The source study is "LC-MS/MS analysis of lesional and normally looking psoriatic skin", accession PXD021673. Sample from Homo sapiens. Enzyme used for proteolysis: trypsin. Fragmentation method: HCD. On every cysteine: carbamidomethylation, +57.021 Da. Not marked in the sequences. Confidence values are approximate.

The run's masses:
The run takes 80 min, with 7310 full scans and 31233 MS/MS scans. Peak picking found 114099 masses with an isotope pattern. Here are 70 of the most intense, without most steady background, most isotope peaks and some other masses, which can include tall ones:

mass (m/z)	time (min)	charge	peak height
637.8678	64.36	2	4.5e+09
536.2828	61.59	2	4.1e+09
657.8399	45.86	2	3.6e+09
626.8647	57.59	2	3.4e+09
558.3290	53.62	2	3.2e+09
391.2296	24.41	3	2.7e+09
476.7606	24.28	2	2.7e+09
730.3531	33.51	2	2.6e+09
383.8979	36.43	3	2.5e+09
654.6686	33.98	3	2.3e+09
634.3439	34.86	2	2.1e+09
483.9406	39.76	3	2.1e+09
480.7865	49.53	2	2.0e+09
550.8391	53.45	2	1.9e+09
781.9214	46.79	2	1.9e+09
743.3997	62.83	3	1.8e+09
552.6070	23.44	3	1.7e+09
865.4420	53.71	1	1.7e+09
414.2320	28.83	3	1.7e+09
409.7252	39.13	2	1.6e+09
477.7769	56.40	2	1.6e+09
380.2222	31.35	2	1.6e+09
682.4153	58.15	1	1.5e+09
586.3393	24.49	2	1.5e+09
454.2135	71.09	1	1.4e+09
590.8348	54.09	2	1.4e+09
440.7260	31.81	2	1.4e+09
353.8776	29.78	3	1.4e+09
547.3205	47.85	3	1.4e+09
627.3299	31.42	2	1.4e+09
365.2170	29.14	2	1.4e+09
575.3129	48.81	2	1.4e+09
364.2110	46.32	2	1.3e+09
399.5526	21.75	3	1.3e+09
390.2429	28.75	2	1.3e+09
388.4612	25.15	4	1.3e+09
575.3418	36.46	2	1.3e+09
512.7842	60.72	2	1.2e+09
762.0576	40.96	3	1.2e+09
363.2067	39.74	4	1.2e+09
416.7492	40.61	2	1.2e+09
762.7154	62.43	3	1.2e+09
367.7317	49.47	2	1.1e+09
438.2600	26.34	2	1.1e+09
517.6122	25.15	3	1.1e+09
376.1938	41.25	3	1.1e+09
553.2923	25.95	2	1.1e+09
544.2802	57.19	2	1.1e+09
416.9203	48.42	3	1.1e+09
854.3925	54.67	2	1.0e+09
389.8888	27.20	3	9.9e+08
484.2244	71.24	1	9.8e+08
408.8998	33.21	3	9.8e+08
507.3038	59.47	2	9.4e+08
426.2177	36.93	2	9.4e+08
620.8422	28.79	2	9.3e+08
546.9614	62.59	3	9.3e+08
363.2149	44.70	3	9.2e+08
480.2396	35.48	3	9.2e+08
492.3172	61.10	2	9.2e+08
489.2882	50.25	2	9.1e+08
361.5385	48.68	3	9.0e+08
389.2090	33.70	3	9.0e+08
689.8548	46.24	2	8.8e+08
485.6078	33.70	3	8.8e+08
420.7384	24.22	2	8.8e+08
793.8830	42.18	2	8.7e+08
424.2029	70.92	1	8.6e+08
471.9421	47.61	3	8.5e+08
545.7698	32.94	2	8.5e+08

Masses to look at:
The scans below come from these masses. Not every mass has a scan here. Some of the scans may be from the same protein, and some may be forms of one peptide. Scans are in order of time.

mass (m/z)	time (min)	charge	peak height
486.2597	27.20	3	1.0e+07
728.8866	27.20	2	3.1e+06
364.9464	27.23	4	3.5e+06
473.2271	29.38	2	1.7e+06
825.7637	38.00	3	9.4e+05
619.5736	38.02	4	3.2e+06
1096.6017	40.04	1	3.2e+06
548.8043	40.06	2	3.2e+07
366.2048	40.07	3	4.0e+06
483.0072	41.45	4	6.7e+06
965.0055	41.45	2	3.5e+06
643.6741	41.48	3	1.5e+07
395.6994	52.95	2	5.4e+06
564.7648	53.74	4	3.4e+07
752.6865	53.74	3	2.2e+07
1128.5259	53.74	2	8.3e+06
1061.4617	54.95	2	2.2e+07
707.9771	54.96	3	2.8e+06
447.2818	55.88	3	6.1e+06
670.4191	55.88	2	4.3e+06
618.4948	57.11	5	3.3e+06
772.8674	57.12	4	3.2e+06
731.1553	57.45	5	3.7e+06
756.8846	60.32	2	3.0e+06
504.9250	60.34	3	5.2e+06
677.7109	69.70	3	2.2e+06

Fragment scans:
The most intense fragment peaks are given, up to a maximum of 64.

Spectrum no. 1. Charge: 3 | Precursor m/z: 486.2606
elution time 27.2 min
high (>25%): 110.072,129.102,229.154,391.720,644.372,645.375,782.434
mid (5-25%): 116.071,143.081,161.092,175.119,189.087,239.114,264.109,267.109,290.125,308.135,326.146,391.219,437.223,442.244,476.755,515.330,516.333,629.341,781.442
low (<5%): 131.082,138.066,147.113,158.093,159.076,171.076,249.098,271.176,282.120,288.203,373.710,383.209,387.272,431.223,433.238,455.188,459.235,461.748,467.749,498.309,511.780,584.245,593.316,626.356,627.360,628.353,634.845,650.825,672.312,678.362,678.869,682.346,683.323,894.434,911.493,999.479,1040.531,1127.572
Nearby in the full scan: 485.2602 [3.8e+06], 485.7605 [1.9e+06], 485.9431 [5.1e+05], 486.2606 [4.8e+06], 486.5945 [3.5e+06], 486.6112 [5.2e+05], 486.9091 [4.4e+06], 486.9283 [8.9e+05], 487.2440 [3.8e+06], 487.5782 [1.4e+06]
ID: TSETKHDTSLKPI, probability 30%
Source protein: Carbonic anhydrase 1 (CA1, P00915), if the peptide is right
Peak annotations:
- y2 +PI, 229.154
- y11²⁺, 634.845
- y12²⁺ +S, 678.362
- b2 +TS, 189.087
- b2-H2O, 171.076
- a2, 161.092
- imm(H), 110.072
- y12²⁺ M+1, 678.869

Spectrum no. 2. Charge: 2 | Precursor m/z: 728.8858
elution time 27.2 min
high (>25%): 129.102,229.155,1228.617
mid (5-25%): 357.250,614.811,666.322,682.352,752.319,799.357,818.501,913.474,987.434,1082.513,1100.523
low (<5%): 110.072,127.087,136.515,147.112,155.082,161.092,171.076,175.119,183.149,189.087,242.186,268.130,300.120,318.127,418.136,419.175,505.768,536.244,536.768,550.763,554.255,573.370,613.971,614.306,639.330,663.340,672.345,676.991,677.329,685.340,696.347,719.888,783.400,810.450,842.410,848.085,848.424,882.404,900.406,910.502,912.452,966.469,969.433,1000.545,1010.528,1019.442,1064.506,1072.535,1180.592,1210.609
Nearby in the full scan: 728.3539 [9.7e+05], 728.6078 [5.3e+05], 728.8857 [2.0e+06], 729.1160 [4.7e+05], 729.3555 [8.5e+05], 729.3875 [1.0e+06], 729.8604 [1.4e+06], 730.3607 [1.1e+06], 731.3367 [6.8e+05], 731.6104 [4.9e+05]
ID: TSETKHDTSLKPI, probability 99%
Source protein: Carbonic anhydrase 1 (CA1, P00915)
Peak annotations:
- y2 +PI, 229.155
- y3 +K, 357.250
- y8, 910.502
- b2 +TS, 189.087
- b3 +E, 318.127
- b4 +T, 419.175
- b7 +KHD, 799.357
- b8 +T, 900.406
- b9 +S, 987.434
- b10 +L, 1100.523
- b10²⁺, 550.763
- b11 +K, 1228.617
- b11²⁺, 614.811
- b12²⁺ +P, 663.340
- b2-H2O, 171.076
- b3-H2O, 300.120
- b6-H2O, 666.322
- b9-H2O, 969.433
- b10-H2O, 1082.513
- b11-H2O, 1210.609
- a2, 161.092
- int LK, 242.186
- imm(H), 110.072

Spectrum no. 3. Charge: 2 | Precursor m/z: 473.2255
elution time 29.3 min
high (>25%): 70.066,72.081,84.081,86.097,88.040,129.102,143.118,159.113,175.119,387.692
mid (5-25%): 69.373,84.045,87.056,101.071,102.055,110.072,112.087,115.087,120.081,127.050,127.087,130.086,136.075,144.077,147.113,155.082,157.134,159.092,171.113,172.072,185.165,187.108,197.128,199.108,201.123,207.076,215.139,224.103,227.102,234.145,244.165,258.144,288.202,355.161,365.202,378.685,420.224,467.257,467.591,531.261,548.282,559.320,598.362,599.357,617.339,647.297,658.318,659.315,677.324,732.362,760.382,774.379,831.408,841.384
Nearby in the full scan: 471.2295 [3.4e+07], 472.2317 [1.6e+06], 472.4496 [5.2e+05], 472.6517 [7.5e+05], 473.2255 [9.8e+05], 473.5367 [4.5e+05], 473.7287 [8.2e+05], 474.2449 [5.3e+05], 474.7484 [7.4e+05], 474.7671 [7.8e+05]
ID: NGPEQWSK, probability 99%
Source protein: Carbonic anhydrase 1 (CA1, P00915)
Peak annotations:
- y1 +K, 147.113
- y2 +S, 234.145
- y3 +W, 420.224
- y4 +Q, 548.282
- y5 +E, 677.324
- y6 +P, 774.379
- y6²⁺, 387.692
- b2 +NG, 172.072
- y1-H2O, 129.102
- y1-NH3, 130.086
- y4-NH3, 531.261
- y5-H2O, 659.315
- y6-H2O²⁺, 378.685
- a1, 87.056
- a2, 144.077
- int PEQ, 355.161
- imm(P), 70.066
- imm(E-H2O), 84.045
- imm(K-NH3), 84.081
- imm(Q), 101.071
- imm(E), 102.055
- imm(W), 159.092

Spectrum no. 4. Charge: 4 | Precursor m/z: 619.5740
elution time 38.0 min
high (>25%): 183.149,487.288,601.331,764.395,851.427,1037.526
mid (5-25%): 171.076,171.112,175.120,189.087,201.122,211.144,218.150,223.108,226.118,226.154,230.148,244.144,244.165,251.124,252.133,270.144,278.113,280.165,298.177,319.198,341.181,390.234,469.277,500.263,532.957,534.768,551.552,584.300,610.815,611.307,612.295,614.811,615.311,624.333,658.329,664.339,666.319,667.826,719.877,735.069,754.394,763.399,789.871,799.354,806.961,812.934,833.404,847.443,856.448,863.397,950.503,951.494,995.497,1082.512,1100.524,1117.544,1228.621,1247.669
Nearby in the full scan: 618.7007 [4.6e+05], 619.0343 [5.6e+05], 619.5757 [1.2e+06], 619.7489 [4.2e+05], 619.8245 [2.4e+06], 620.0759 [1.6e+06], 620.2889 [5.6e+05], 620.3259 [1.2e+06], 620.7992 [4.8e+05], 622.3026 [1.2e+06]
Against scan 2, this peptide measures about 1018.51 Da heavier. Shared peaks include scan 2's b2, b7, b10, b11 and b11²⁺. Shifted by that mass: that scan's y2 to 1247.669 (y12 here).
ID: TSETKHDTSLKPISVSYNPATAK, probability 99%
Source protein: Carbonic anhydrase 1 (CA1, P00915)
Peak annotations:
- y2 +AK, 218.150
- y3 +T, 319.198
- y4 +A, 390.234
- y5 +P, 487.288
- y5²⁺, 244.144
- y6 +N, 601.331
- y7 +Y, 764.395
- y8 +S, 851.427
- y9 +V, 950.503
- y10 +S, 1037.526
- y12 +PI, 1247.669
- y12²⁺, 624.333
- b2 +TS, 189.087
- b7, 799.354
- b10 +TSL, 1100.524
- b11 +K, 1228.621
- b11²⁺, 614.811
- b13²⁺ +PI, 719.877
- b14²⁺ +S, 763.399
- b15²⁺ +V, 812.934
- b16²⁺ +S, 856.448
- y2-NH3, 201.122
- y5-H2O, 469.277
- y6-NH3, 584.300
- y8-H2O, 833.404
- b2-H2O, 171.076
- b6-H2O, 666.319
- b10-H2O, 1082.512
- b14-H2O²⁺, 754.394
- b16-H2O²⁺, 847.443
- prec-NH3⁴⁺, 615.311
- int PI-CO, 183.149
- int PI, 211.144
- int KP, 226.154
- int TK, 230.148
- int PAT-H2O, 252.133
- int PAT, 270.144
- int YN, 278.113
- int PIS-H2O, 280.165
- int PIS, 298.177
- int PATA, 341.181

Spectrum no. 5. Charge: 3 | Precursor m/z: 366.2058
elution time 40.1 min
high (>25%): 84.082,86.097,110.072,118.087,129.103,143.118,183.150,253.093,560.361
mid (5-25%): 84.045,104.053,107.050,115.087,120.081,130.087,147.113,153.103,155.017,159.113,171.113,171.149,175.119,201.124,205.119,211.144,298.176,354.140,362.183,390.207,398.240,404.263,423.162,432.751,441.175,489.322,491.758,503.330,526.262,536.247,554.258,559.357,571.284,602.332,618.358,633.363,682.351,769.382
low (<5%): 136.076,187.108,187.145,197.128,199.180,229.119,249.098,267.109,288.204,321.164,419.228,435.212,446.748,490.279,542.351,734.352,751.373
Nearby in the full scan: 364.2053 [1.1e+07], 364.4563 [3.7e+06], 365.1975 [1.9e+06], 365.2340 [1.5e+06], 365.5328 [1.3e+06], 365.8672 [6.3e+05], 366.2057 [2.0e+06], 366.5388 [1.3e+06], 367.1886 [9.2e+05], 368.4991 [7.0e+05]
ID: HDTSLKPISV, probability 99%
Source protein: Carbonic anhydrase 1 (CA1, P00915)
Peak annotations:
- y1 +V, 118.087
- y2 +S, 205.119
- b2 +HD, 253.093
- b3 +T, 354.140
- b4 +S, 441.175
- b5 +L, 554.258
- b6 +K, 682.351
- b7²⁺ +P, 390.207
- b8²⁺ +I, 446.748
- y2-H2O, 187.108
- b4-H2O, 423.162
- b5-H2O, 536.247
- a5, 526.262
- int PIS, 298.176
- imm(K-NH3), 84.082
- imm(L/I), 86.097
- imm(H), 110.072

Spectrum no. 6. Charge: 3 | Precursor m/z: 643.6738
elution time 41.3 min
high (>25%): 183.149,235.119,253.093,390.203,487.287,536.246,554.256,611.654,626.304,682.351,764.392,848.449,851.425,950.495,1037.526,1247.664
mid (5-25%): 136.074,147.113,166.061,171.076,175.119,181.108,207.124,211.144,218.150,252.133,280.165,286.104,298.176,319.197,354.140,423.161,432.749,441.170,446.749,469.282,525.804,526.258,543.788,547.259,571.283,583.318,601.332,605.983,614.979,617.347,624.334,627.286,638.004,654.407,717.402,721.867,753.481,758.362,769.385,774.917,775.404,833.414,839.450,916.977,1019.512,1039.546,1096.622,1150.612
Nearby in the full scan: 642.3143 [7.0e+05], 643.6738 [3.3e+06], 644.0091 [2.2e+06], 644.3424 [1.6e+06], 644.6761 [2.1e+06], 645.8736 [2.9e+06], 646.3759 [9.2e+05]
Compared with scan 4, the neutral mass is about 546.27 Da lighter. Shared peaks include that scan's y5, y6, y7, y8, y9, y10, y12 and y12²⁺. Moved by the same mass, divided by the ion's charge: scan 4's b7 to 253.093 (b2 here), b10 to 554.256 (b5 here), b11 to 682.351 (b6 here), b13²⁺ to 446.749 (b8²⁺ here), b16²⁺ to 583.318 (b11²⁺ here).
ID: HDTSLKPISVSYNPATAK, probability 99%
Source protein: Carbonic anhydrase 1 (CA1, P00915)
Peak annotations:
- y1 +K, 147.113
- y2 +A, 218.150
- y3 +T, 319.197
- y5 +PA, 487.287
- y6 +N, 601.332
- y7 +Y, 764.392
- y8 +S, 851.425
- y9 +V, 950.495
- y10 +S, 1037.526
- y11 +I, 1150.612
- y12 +P, 1247.664
- y12²⁺, 624.334
- b2 +HD, 253.093
- b3 +T, 354.140
- b4 +S, 441.170
- b5 +L, 554.256
- b6 +K, 682.351
- b7²⁺ +P, 390.203
- b8²⁺ +I, 446.749
- b11²⁺ +SVS, 583.318
- b13²⁺ +YN, 721.867
- y8-H2O, 833.414
- y10-H2O, 1019.512
- b4-H2O, 423.161
- b5-H2O, 536.246
- a5, 526.258
- prec-NH3³⁺, 638.004
- int PI-CO, 183.149
- int PI, 211.144
- int PIS-H2O, 280.165
- int PIS, 298.176
- imm(Y), 136.074

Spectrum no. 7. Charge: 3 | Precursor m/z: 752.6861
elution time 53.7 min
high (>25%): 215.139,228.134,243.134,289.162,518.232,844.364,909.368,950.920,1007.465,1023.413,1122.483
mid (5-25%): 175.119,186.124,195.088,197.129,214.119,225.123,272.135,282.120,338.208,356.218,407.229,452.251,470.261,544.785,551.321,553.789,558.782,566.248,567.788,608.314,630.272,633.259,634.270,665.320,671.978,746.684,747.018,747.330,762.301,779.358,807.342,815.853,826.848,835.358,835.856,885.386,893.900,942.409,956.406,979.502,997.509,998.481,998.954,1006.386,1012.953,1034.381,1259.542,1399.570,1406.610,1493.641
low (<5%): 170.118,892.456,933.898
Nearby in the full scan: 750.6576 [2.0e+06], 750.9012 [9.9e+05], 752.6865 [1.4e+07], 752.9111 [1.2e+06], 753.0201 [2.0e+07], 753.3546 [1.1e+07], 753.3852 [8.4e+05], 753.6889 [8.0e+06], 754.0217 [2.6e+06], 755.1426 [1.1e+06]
ID: EIINVGHSFHVNFEDNDNR, probability 99%
Source protein: Carbonic anhydrase 1 (CA1, P00915)
Peak annotations:
- y1 +R, 175.119
- y2 +N, 289.162
- y4 +ND, 518.232
- y5 +D, 633.259
- y6 +E, 762.301
- y7 +F, 909.368
- y8 +N, 1023.413
- y9 +V, 1122.483
- y10 +H, 1259.542
- y10²⁺, 630.272
- y11 +F, 1406.610
- y12 +S, 1493.641
- y12²⁺, 747.330
- y13²⁺ +H, 815.853
- y14²⁺ +G, 844.364
- y15²⁺ +V, 893.900
- y16²⁺ +N, 950.920
- y17²⁺ +I, 1007.465
- y17³⁺, 671.978
- b2 +EI, 243.134
- b3 +I, 356.218
- b4 +N, 470.261
- b9, 997.509
- b10²⁺ +H, 567.788
- y2-NH3, 272.135
- y8-NH3, 1006.386
- y13-NH3²⁺, 807.342
- y14-H2O²⁺, 835.358
- y14-NH3²⁺, 835.856
- y15-NH3²⁺, 885.386
- y16-NH3²⁺, 942.409
- y17-NH3²⁺, 998.954
- b2-H2O, 225.123
- b3-H2O, 338.208
- b4-H2O, 452.251
- b5-H2O, 551.321
- b9-H2O, 979.502
- b10-H2O²⁺, 558.782
- b11-H2O²⁺, 608.314
- a2, 215.139
- prec-H2O³⁺, 746.684
- prec-NH3³⁺, 747.018
- int NV-CO, 186.124
- int GH, 195.088
- int NV, 214.119
- int IN, 228.134
- int GHS, 282.120

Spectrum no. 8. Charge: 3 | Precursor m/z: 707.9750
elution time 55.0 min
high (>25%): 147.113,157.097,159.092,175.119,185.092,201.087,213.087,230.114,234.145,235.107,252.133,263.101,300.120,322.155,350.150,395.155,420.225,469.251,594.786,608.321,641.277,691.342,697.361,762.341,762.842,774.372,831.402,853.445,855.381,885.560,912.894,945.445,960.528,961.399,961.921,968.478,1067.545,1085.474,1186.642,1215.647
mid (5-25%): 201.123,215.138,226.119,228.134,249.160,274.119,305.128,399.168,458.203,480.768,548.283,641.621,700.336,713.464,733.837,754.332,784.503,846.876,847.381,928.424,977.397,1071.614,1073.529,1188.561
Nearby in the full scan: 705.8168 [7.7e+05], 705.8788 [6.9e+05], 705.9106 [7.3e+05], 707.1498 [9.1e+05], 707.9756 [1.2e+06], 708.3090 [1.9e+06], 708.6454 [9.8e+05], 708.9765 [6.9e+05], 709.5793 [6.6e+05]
Relative to scan 3, this peptide measures about 1176.47 Da heavier. The peaks in common include that scan's y1, y2, y3, y4 and y6.
ID: (+42.01)-ASPDWGYDDKNGPEQWSK, probability 99%
Source protein: Carbonic anhydrase 1 (CA1, P00915)
Peak annotations:
- y1 +K, 147.113
- y2 +S, 234.145
- y3 +W, 420.225
- y4 +Q, 548.283
- y6 +PE, 774.372
- y7 +G, 831.402
- y8 +N, 945.445
- y9 +K, 1073.529
- y10 +D, 1188.561
- y10²⁺, 594.786
- y12²⁺ +YD, 733.837
- y13²⁺ +G, 762.341
- y14²⁺ +W, 855.381
- y15²⁺ +D, 912.894
- b2 +(+42.01)-AS, 201.087
- y8-NH3, 928.424
- y14-NH3²⁺, 846.876
- b4-H2O, 395.155
- int SPD, 300.120
- int PDW, 399.168
- imm(W), 159.092
- y13²⁺ M+1, 762.842
- y14-NH3²⁺ M+1, 847.381

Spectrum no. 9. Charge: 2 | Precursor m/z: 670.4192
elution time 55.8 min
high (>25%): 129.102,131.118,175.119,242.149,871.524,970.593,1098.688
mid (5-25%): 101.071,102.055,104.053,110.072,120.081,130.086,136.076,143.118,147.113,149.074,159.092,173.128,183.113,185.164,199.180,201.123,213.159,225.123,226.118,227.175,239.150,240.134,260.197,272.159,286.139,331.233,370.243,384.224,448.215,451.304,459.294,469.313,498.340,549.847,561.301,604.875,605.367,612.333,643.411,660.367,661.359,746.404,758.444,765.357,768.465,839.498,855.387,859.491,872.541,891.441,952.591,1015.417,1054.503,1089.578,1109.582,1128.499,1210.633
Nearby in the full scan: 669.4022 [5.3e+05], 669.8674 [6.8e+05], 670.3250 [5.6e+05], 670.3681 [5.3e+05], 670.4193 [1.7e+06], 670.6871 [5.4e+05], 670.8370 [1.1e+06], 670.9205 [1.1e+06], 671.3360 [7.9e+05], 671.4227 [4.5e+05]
ID: LQKVLDALQAIK, probability 99%
Source protein: Carbonic anhydrase 1 (CA1, P00915)
Peak annotations:
- y1 +K, 147.113
- y2 +I, 260.197
- y3 +A, 331.233
- y4 +Q, 459.294
- y6 +AL, 643.411
- y7 +D, 758.444
- y8 +L, 871.524
- y9 +V, 970.593
- y10 +K, 1098.688
- y10²⁺, 549.847
- b2 +LQ, 242.149
- b3 +K, 370.243
- b4 +V, 469.313
- b7 +LDA, 768.465
- y1-H2O, 129.102
- y1-NH3, 130.086
- y9-H2O, 952.591
- y11-H2O²⁺, 604.875
- y11-NH3²⁺, 605.367
- b2-NH3, 225.123
- b4-H2O, 451.304
- int ALQA, 384.224
- imm(Q), 101.071

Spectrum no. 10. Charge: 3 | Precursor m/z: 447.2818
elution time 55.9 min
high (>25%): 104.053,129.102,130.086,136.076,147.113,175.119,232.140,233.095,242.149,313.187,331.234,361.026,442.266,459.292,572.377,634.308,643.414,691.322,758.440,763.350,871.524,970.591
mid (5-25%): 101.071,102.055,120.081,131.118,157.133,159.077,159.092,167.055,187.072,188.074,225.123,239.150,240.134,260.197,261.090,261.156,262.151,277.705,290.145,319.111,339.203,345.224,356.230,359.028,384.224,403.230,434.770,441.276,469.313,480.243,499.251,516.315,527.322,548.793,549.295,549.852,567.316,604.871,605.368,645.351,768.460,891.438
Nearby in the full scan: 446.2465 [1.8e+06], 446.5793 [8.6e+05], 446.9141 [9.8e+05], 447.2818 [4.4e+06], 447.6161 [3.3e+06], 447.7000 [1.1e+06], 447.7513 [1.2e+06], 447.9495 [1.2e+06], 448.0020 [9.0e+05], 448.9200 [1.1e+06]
The same neutral mass as scan 9, in a different charge state and at about the same time. The peaks in common include scan 9's y2, y3, y4, y6, y7, y8, y9 and y10²⁺.
ID: LQKVLDALQAIK, probability 99%
Source protein: Carbonic anhydrase 1 (CA1, P00915)
Peak annotations:
- y1 +K, 147.113
- y2 +I, 260.197
- y3 +A, 331.234
- y4 +Q, 459.292
- y5 +L, 572.377
- y6 +A, 643.414
- y7 +D, 758.440
- y8 +L, 871.524
- y9 +V, 970.591
- y10²⁺ +K, 549.852
- b2 +LQ, 242.149
- b4 +KV, 469.313
- b7 +LDA, 768.460
- b8²⁺ +L, 441.276
- y1-H2O, 129.102
- y1-NH3, 130.086
- y4-NH3, 442.266
- y11-H2O²⁺, 604.871
- y11-NH3²⁺, 605.368
- b2-NH3, 225.123
- int ALQ, 313.187
- int QKV, 356.230
- int ALQA, 384.224
- imm(Q), 101.071

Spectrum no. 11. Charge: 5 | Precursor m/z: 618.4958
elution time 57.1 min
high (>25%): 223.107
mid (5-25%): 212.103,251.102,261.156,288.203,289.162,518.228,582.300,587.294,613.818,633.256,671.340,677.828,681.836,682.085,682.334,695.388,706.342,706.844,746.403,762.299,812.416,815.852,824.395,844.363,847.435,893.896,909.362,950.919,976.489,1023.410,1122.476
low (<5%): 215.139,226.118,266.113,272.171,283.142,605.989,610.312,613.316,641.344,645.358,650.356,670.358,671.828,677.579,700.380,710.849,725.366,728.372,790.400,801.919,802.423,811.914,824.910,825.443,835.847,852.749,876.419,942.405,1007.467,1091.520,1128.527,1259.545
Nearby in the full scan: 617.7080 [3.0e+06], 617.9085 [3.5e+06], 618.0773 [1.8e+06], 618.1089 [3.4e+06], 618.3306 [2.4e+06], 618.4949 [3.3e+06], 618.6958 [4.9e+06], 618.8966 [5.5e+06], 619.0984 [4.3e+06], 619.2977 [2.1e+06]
Relative to scan 7, this peptide measures about 832.41 Da heavier. The peaks in common include that scan's y8, y9, y10, y13²⁺, y14²⁺, y15²⁺, y16²⁺ and y17²⁺.
ID: SYNPATAKEIINVGHSFHVNFEDNDNR, probability 99%
Source protein: Carbonic anhydrase 1 (CA1, P00915)
Peak annotations:
- y2 +NR, 289.162
- y4 +ND, 518.228
- y5 +D, 633.256
- y6 +E, 762.299
- y7 +F, 909.362
- y8 +N, 1023.410
- y9 +V, 1122.476
- y10 +H, 1259.545
- y13²⁺ +HSF, 815.852
- y14²⁺ +G, 844.363
- y15²⁺ +V, 893.896
- y16²⁺ +N, 950.919
- y17²⁺ +I, 1007.467
- y19²⁺ +EI, 1128.527
- y22³⁺ +TAK, 852.749
- y23³⁺ +A, 876.419
- b2 +SY, 251.102
- y14-NH3²⁺, 835.847
- y16-NH3²⁺, 942.405
- a2, 223.107
- int NP, 212.103
- int NPA, 283.142

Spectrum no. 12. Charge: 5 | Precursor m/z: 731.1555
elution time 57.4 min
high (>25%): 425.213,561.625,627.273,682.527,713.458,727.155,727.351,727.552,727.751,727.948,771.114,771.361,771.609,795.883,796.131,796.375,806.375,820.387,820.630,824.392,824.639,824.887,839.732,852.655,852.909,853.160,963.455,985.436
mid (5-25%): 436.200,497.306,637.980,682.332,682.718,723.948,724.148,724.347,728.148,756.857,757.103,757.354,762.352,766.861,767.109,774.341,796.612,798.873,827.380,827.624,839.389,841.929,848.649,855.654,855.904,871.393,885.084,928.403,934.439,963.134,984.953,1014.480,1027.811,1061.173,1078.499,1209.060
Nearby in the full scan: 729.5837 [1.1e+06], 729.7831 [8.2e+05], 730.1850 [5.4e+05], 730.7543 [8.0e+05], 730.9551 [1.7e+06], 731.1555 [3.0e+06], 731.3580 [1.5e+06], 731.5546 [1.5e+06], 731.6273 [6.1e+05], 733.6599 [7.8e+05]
ID: EIINVGHSFHVNFEDNDNRSVLKGGPFSDSYR via the M+2 peak, probability 85%
Source protein: Carbonic anhydrase 1 (CA1, P00915)
Peak annotations:
- y3 +SYR, 425.213
- y5 +SD, 627.273
- y6 +F, 774.341
- y7 +P, 871.393
- y7²⁺, 436.200
- y9 +GG, 985.436
- y15²⁺, 841.929
- y15³⁺, 561.625
- y17³⁺ +ND, 637.980
- y19²⁺ +ED, 1078.499
- y21²⁺ +NF, 1209.060
- y21³⁺, 806.375
- y22³⁺ +V, 839.389
- y23³⁺ +H, 885.084
- y27³⁺, 1027.811
- y30⁵⁺ +INV, 682.332
- prec-H2O⁵⁺, 727.155
- prec-NH3⁵⁺, 727.351
- y30⁵⁺ M+1, 682.527
- prec-NH3⁵⁺ M+1, 727.552
- prec-NH3⁵⁺ M+2, 727.751
- prec-NH3⁵⁺ M+3, 727.948

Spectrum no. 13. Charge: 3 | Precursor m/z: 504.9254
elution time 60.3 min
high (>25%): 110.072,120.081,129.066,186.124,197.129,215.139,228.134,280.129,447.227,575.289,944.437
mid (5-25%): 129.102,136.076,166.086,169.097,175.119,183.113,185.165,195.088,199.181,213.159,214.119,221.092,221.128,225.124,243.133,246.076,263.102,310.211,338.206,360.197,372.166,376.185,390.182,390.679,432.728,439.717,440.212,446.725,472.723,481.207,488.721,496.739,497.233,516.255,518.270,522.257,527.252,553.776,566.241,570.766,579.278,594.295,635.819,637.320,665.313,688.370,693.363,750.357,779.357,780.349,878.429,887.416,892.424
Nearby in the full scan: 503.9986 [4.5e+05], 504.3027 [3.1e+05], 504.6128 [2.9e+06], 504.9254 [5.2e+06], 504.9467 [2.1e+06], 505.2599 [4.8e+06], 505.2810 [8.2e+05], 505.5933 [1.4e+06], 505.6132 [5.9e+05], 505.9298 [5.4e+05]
Relative to scan 7, this peptide measures about 743.28 Da lighter. The peaks in common include that scan's b2. Moved by the same mass, divided by the ion's charge: scan 7's y7 to 166.086 (y1 here), y8 to 280.129 (y2 here), y10 to 516.255 (y4 here), y12 to 750.357 (y6 here), y14²⁺ to 472.723 (y8²⁺ here).
ID: EIINVGHSFHVNF, probability 99%
Source protein: Carbonic anhydrase 1 (CA1, P00915)
Peak annotations:
- y1 +F, 166.086
- y2 +N, 280.129
- y4 +HV, 516.255
- y6 +SF, 750.357
- y7 +H, 887.416
- y8 +G, 944.437
- y8²⁺, 472.723
- y9²⁺ +V, 522.257
- y10²⁺ +N, 579.278
- y11²⁺ +I, 635.819
- b2 +EI, 243.133
- y2-NH3, 263.102
- y10-NH3²⁺, 570.766
- b2-H2O, 225.124
- b3-H2O, 338.206
- a2, 215.139
- int HSF, 372.166
- imm(H), 110.072
- imm(F), 120.081

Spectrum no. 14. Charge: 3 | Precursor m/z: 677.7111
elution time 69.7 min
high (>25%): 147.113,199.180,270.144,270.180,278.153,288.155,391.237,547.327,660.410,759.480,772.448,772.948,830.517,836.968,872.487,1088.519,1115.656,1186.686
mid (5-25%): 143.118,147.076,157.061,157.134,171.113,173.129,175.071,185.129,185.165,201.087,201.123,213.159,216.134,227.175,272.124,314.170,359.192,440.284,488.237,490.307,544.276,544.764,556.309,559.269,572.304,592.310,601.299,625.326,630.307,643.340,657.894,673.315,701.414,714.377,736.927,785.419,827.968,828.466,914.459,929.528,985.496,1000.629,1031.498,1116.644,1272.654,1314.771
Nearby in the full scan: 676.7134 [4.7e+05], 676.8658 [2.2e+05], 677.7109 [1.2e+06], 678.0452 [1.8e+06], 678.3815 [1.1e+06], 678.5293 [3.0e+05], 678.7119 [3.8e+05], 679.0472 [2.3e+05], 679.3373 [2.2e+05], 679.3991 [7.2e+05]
ID: SSLAEAASKADGLAVIGVLMK, probability 99%
Source protein: Carbonic anhydrase 1 (CA1, P00915)
Peak annotations:
- y1 +K, 147.113
- y2 +M, 278.153
- y3 +L, 391.237
- y4 +V, 490.307
- y5 +G, 547.327
- y6 +I, 660.410
- y7 +V, 759.480
- y8 +A, 830.517
- y10 +GL, 1000.629
- y11 +D, 1115.656
- y12 +A, 1186.686
- y13 +K, 1314.771
- y13²⁺, 657.894
- y14²⁺ +S, 701.414
- y15²⁺ +A, 736.927
- y16²⁺ +A, 772.448
- y17²⁺ +E, 836.968
- y18²⁺ +A, 872.487
- b2 +SS, 175.071
- b3 +L, 288.155
- b4 +A, 359.192
- b5 +E, 488.237
- b6 +A, 559.269
- b7 +A, 630.307
- b11, 1031.498
- b12 +G, 1088.519
- b12²⁺, 544.764
- y17-H2O²⁺, 827.968
- b2-H2O, 157.061
- b3-H2O, 270.144
- a2, 147.076
- int GL-CO, 143.118
- int LA-CO, 157.134
- int GL, 171.113
- int SL-CO, 173.129
- int LA, 185.129
- int VI-CO, 185.165
- int AE, 201.087
- int SL, 201.123
- int VI, 213.159
- int SK, 216.134
- int VIG, 270.180
- int AEA, 272.124
- int LAE, 314.170
- y16²⁺ M+1, 772.948
- y17-H2O²⁺ M+1, 828.466

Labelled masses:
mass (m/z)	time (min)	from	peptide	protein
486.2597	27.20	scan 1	TSETKHDTSLKPI (only a guess)	CA1, if the peptide is right
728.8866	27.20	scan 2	TSETKHDTSLKPI	CA1
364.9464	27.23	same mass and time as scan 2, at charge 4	TSETKHDTSLKPI	CA1
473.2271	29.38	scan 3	NGPEQWSK	CA1
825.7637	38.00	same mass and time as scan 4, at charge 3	TSETKHDTSLKPISVSYNPATAK	CA1
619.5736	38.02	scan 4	TSETKHDTSLKPISVSYNPATAK	CA1
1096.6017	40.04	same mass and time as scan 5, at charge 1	HDTSLKPISV	CA1
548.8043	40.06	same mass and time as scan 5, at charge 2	HDTSLKPISV	CA1
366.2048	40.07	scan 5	HDTSLKPISV	CA1
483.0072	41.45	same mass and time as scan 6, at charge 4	HDTSLKPISVSYNPATAK	CA1
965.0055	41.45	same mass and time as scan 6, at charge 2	HDTSLKPISVSYNPATAK	CA1
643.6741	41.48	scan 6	HDTSLKPISVSYNPATAK	CA1
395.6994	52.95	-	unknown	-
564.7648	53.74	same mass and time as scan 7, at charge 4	EIINVGHSFHVNFEDNDNR	CA1
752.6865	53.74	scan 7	EIINVGHSFHVNFEDNDNR	CA1
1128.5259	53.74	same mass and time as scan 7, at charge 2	EIINVGHSFHVNFEDNDNR	CA1
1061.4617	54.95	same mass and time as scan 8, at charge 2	(+42.01)-ASPDWGYDDKNGPEQWSK	CA1
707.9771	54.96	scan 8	(+42.01)-ASPDWGYDDKNGPEQWSK	CA1
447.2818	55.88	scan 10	LQKVLDALQAIK	CA1
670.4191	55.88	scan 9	LQKVLDALQAIK	CA1
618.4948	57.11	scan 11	SYNPATAKEIINVGHSFHVNFEDNDNR	CA1
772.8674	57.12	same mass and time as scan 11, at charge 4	SYNPATAKEIINVGHSFHVNFEDNDNR	CA1
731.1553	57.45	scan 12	EIINVGHSFHVNFEDNDNRSVLKGGPFSDSYR via the M+2 peak	CA1
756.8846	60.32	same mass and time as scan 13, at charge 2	EIINVGHSFHVNF	CA1
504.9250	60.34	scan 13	EIINVGHSFHVNF	CA1
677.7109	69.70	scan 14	SSLAEAASKADGLAVIGVLMK	CA1

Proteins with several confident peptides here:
- Scans 2, 3, 4, 5, 6, 7, 8, 9, 10, 11, 12, 13 and 14: 12 peptides of Carbonic anhydrase 1 (CA1, P00915). These scans cover residues 2-19, 36-90, 130-150 and 158-169 of its 261 residues. Scan 1 may belong here too.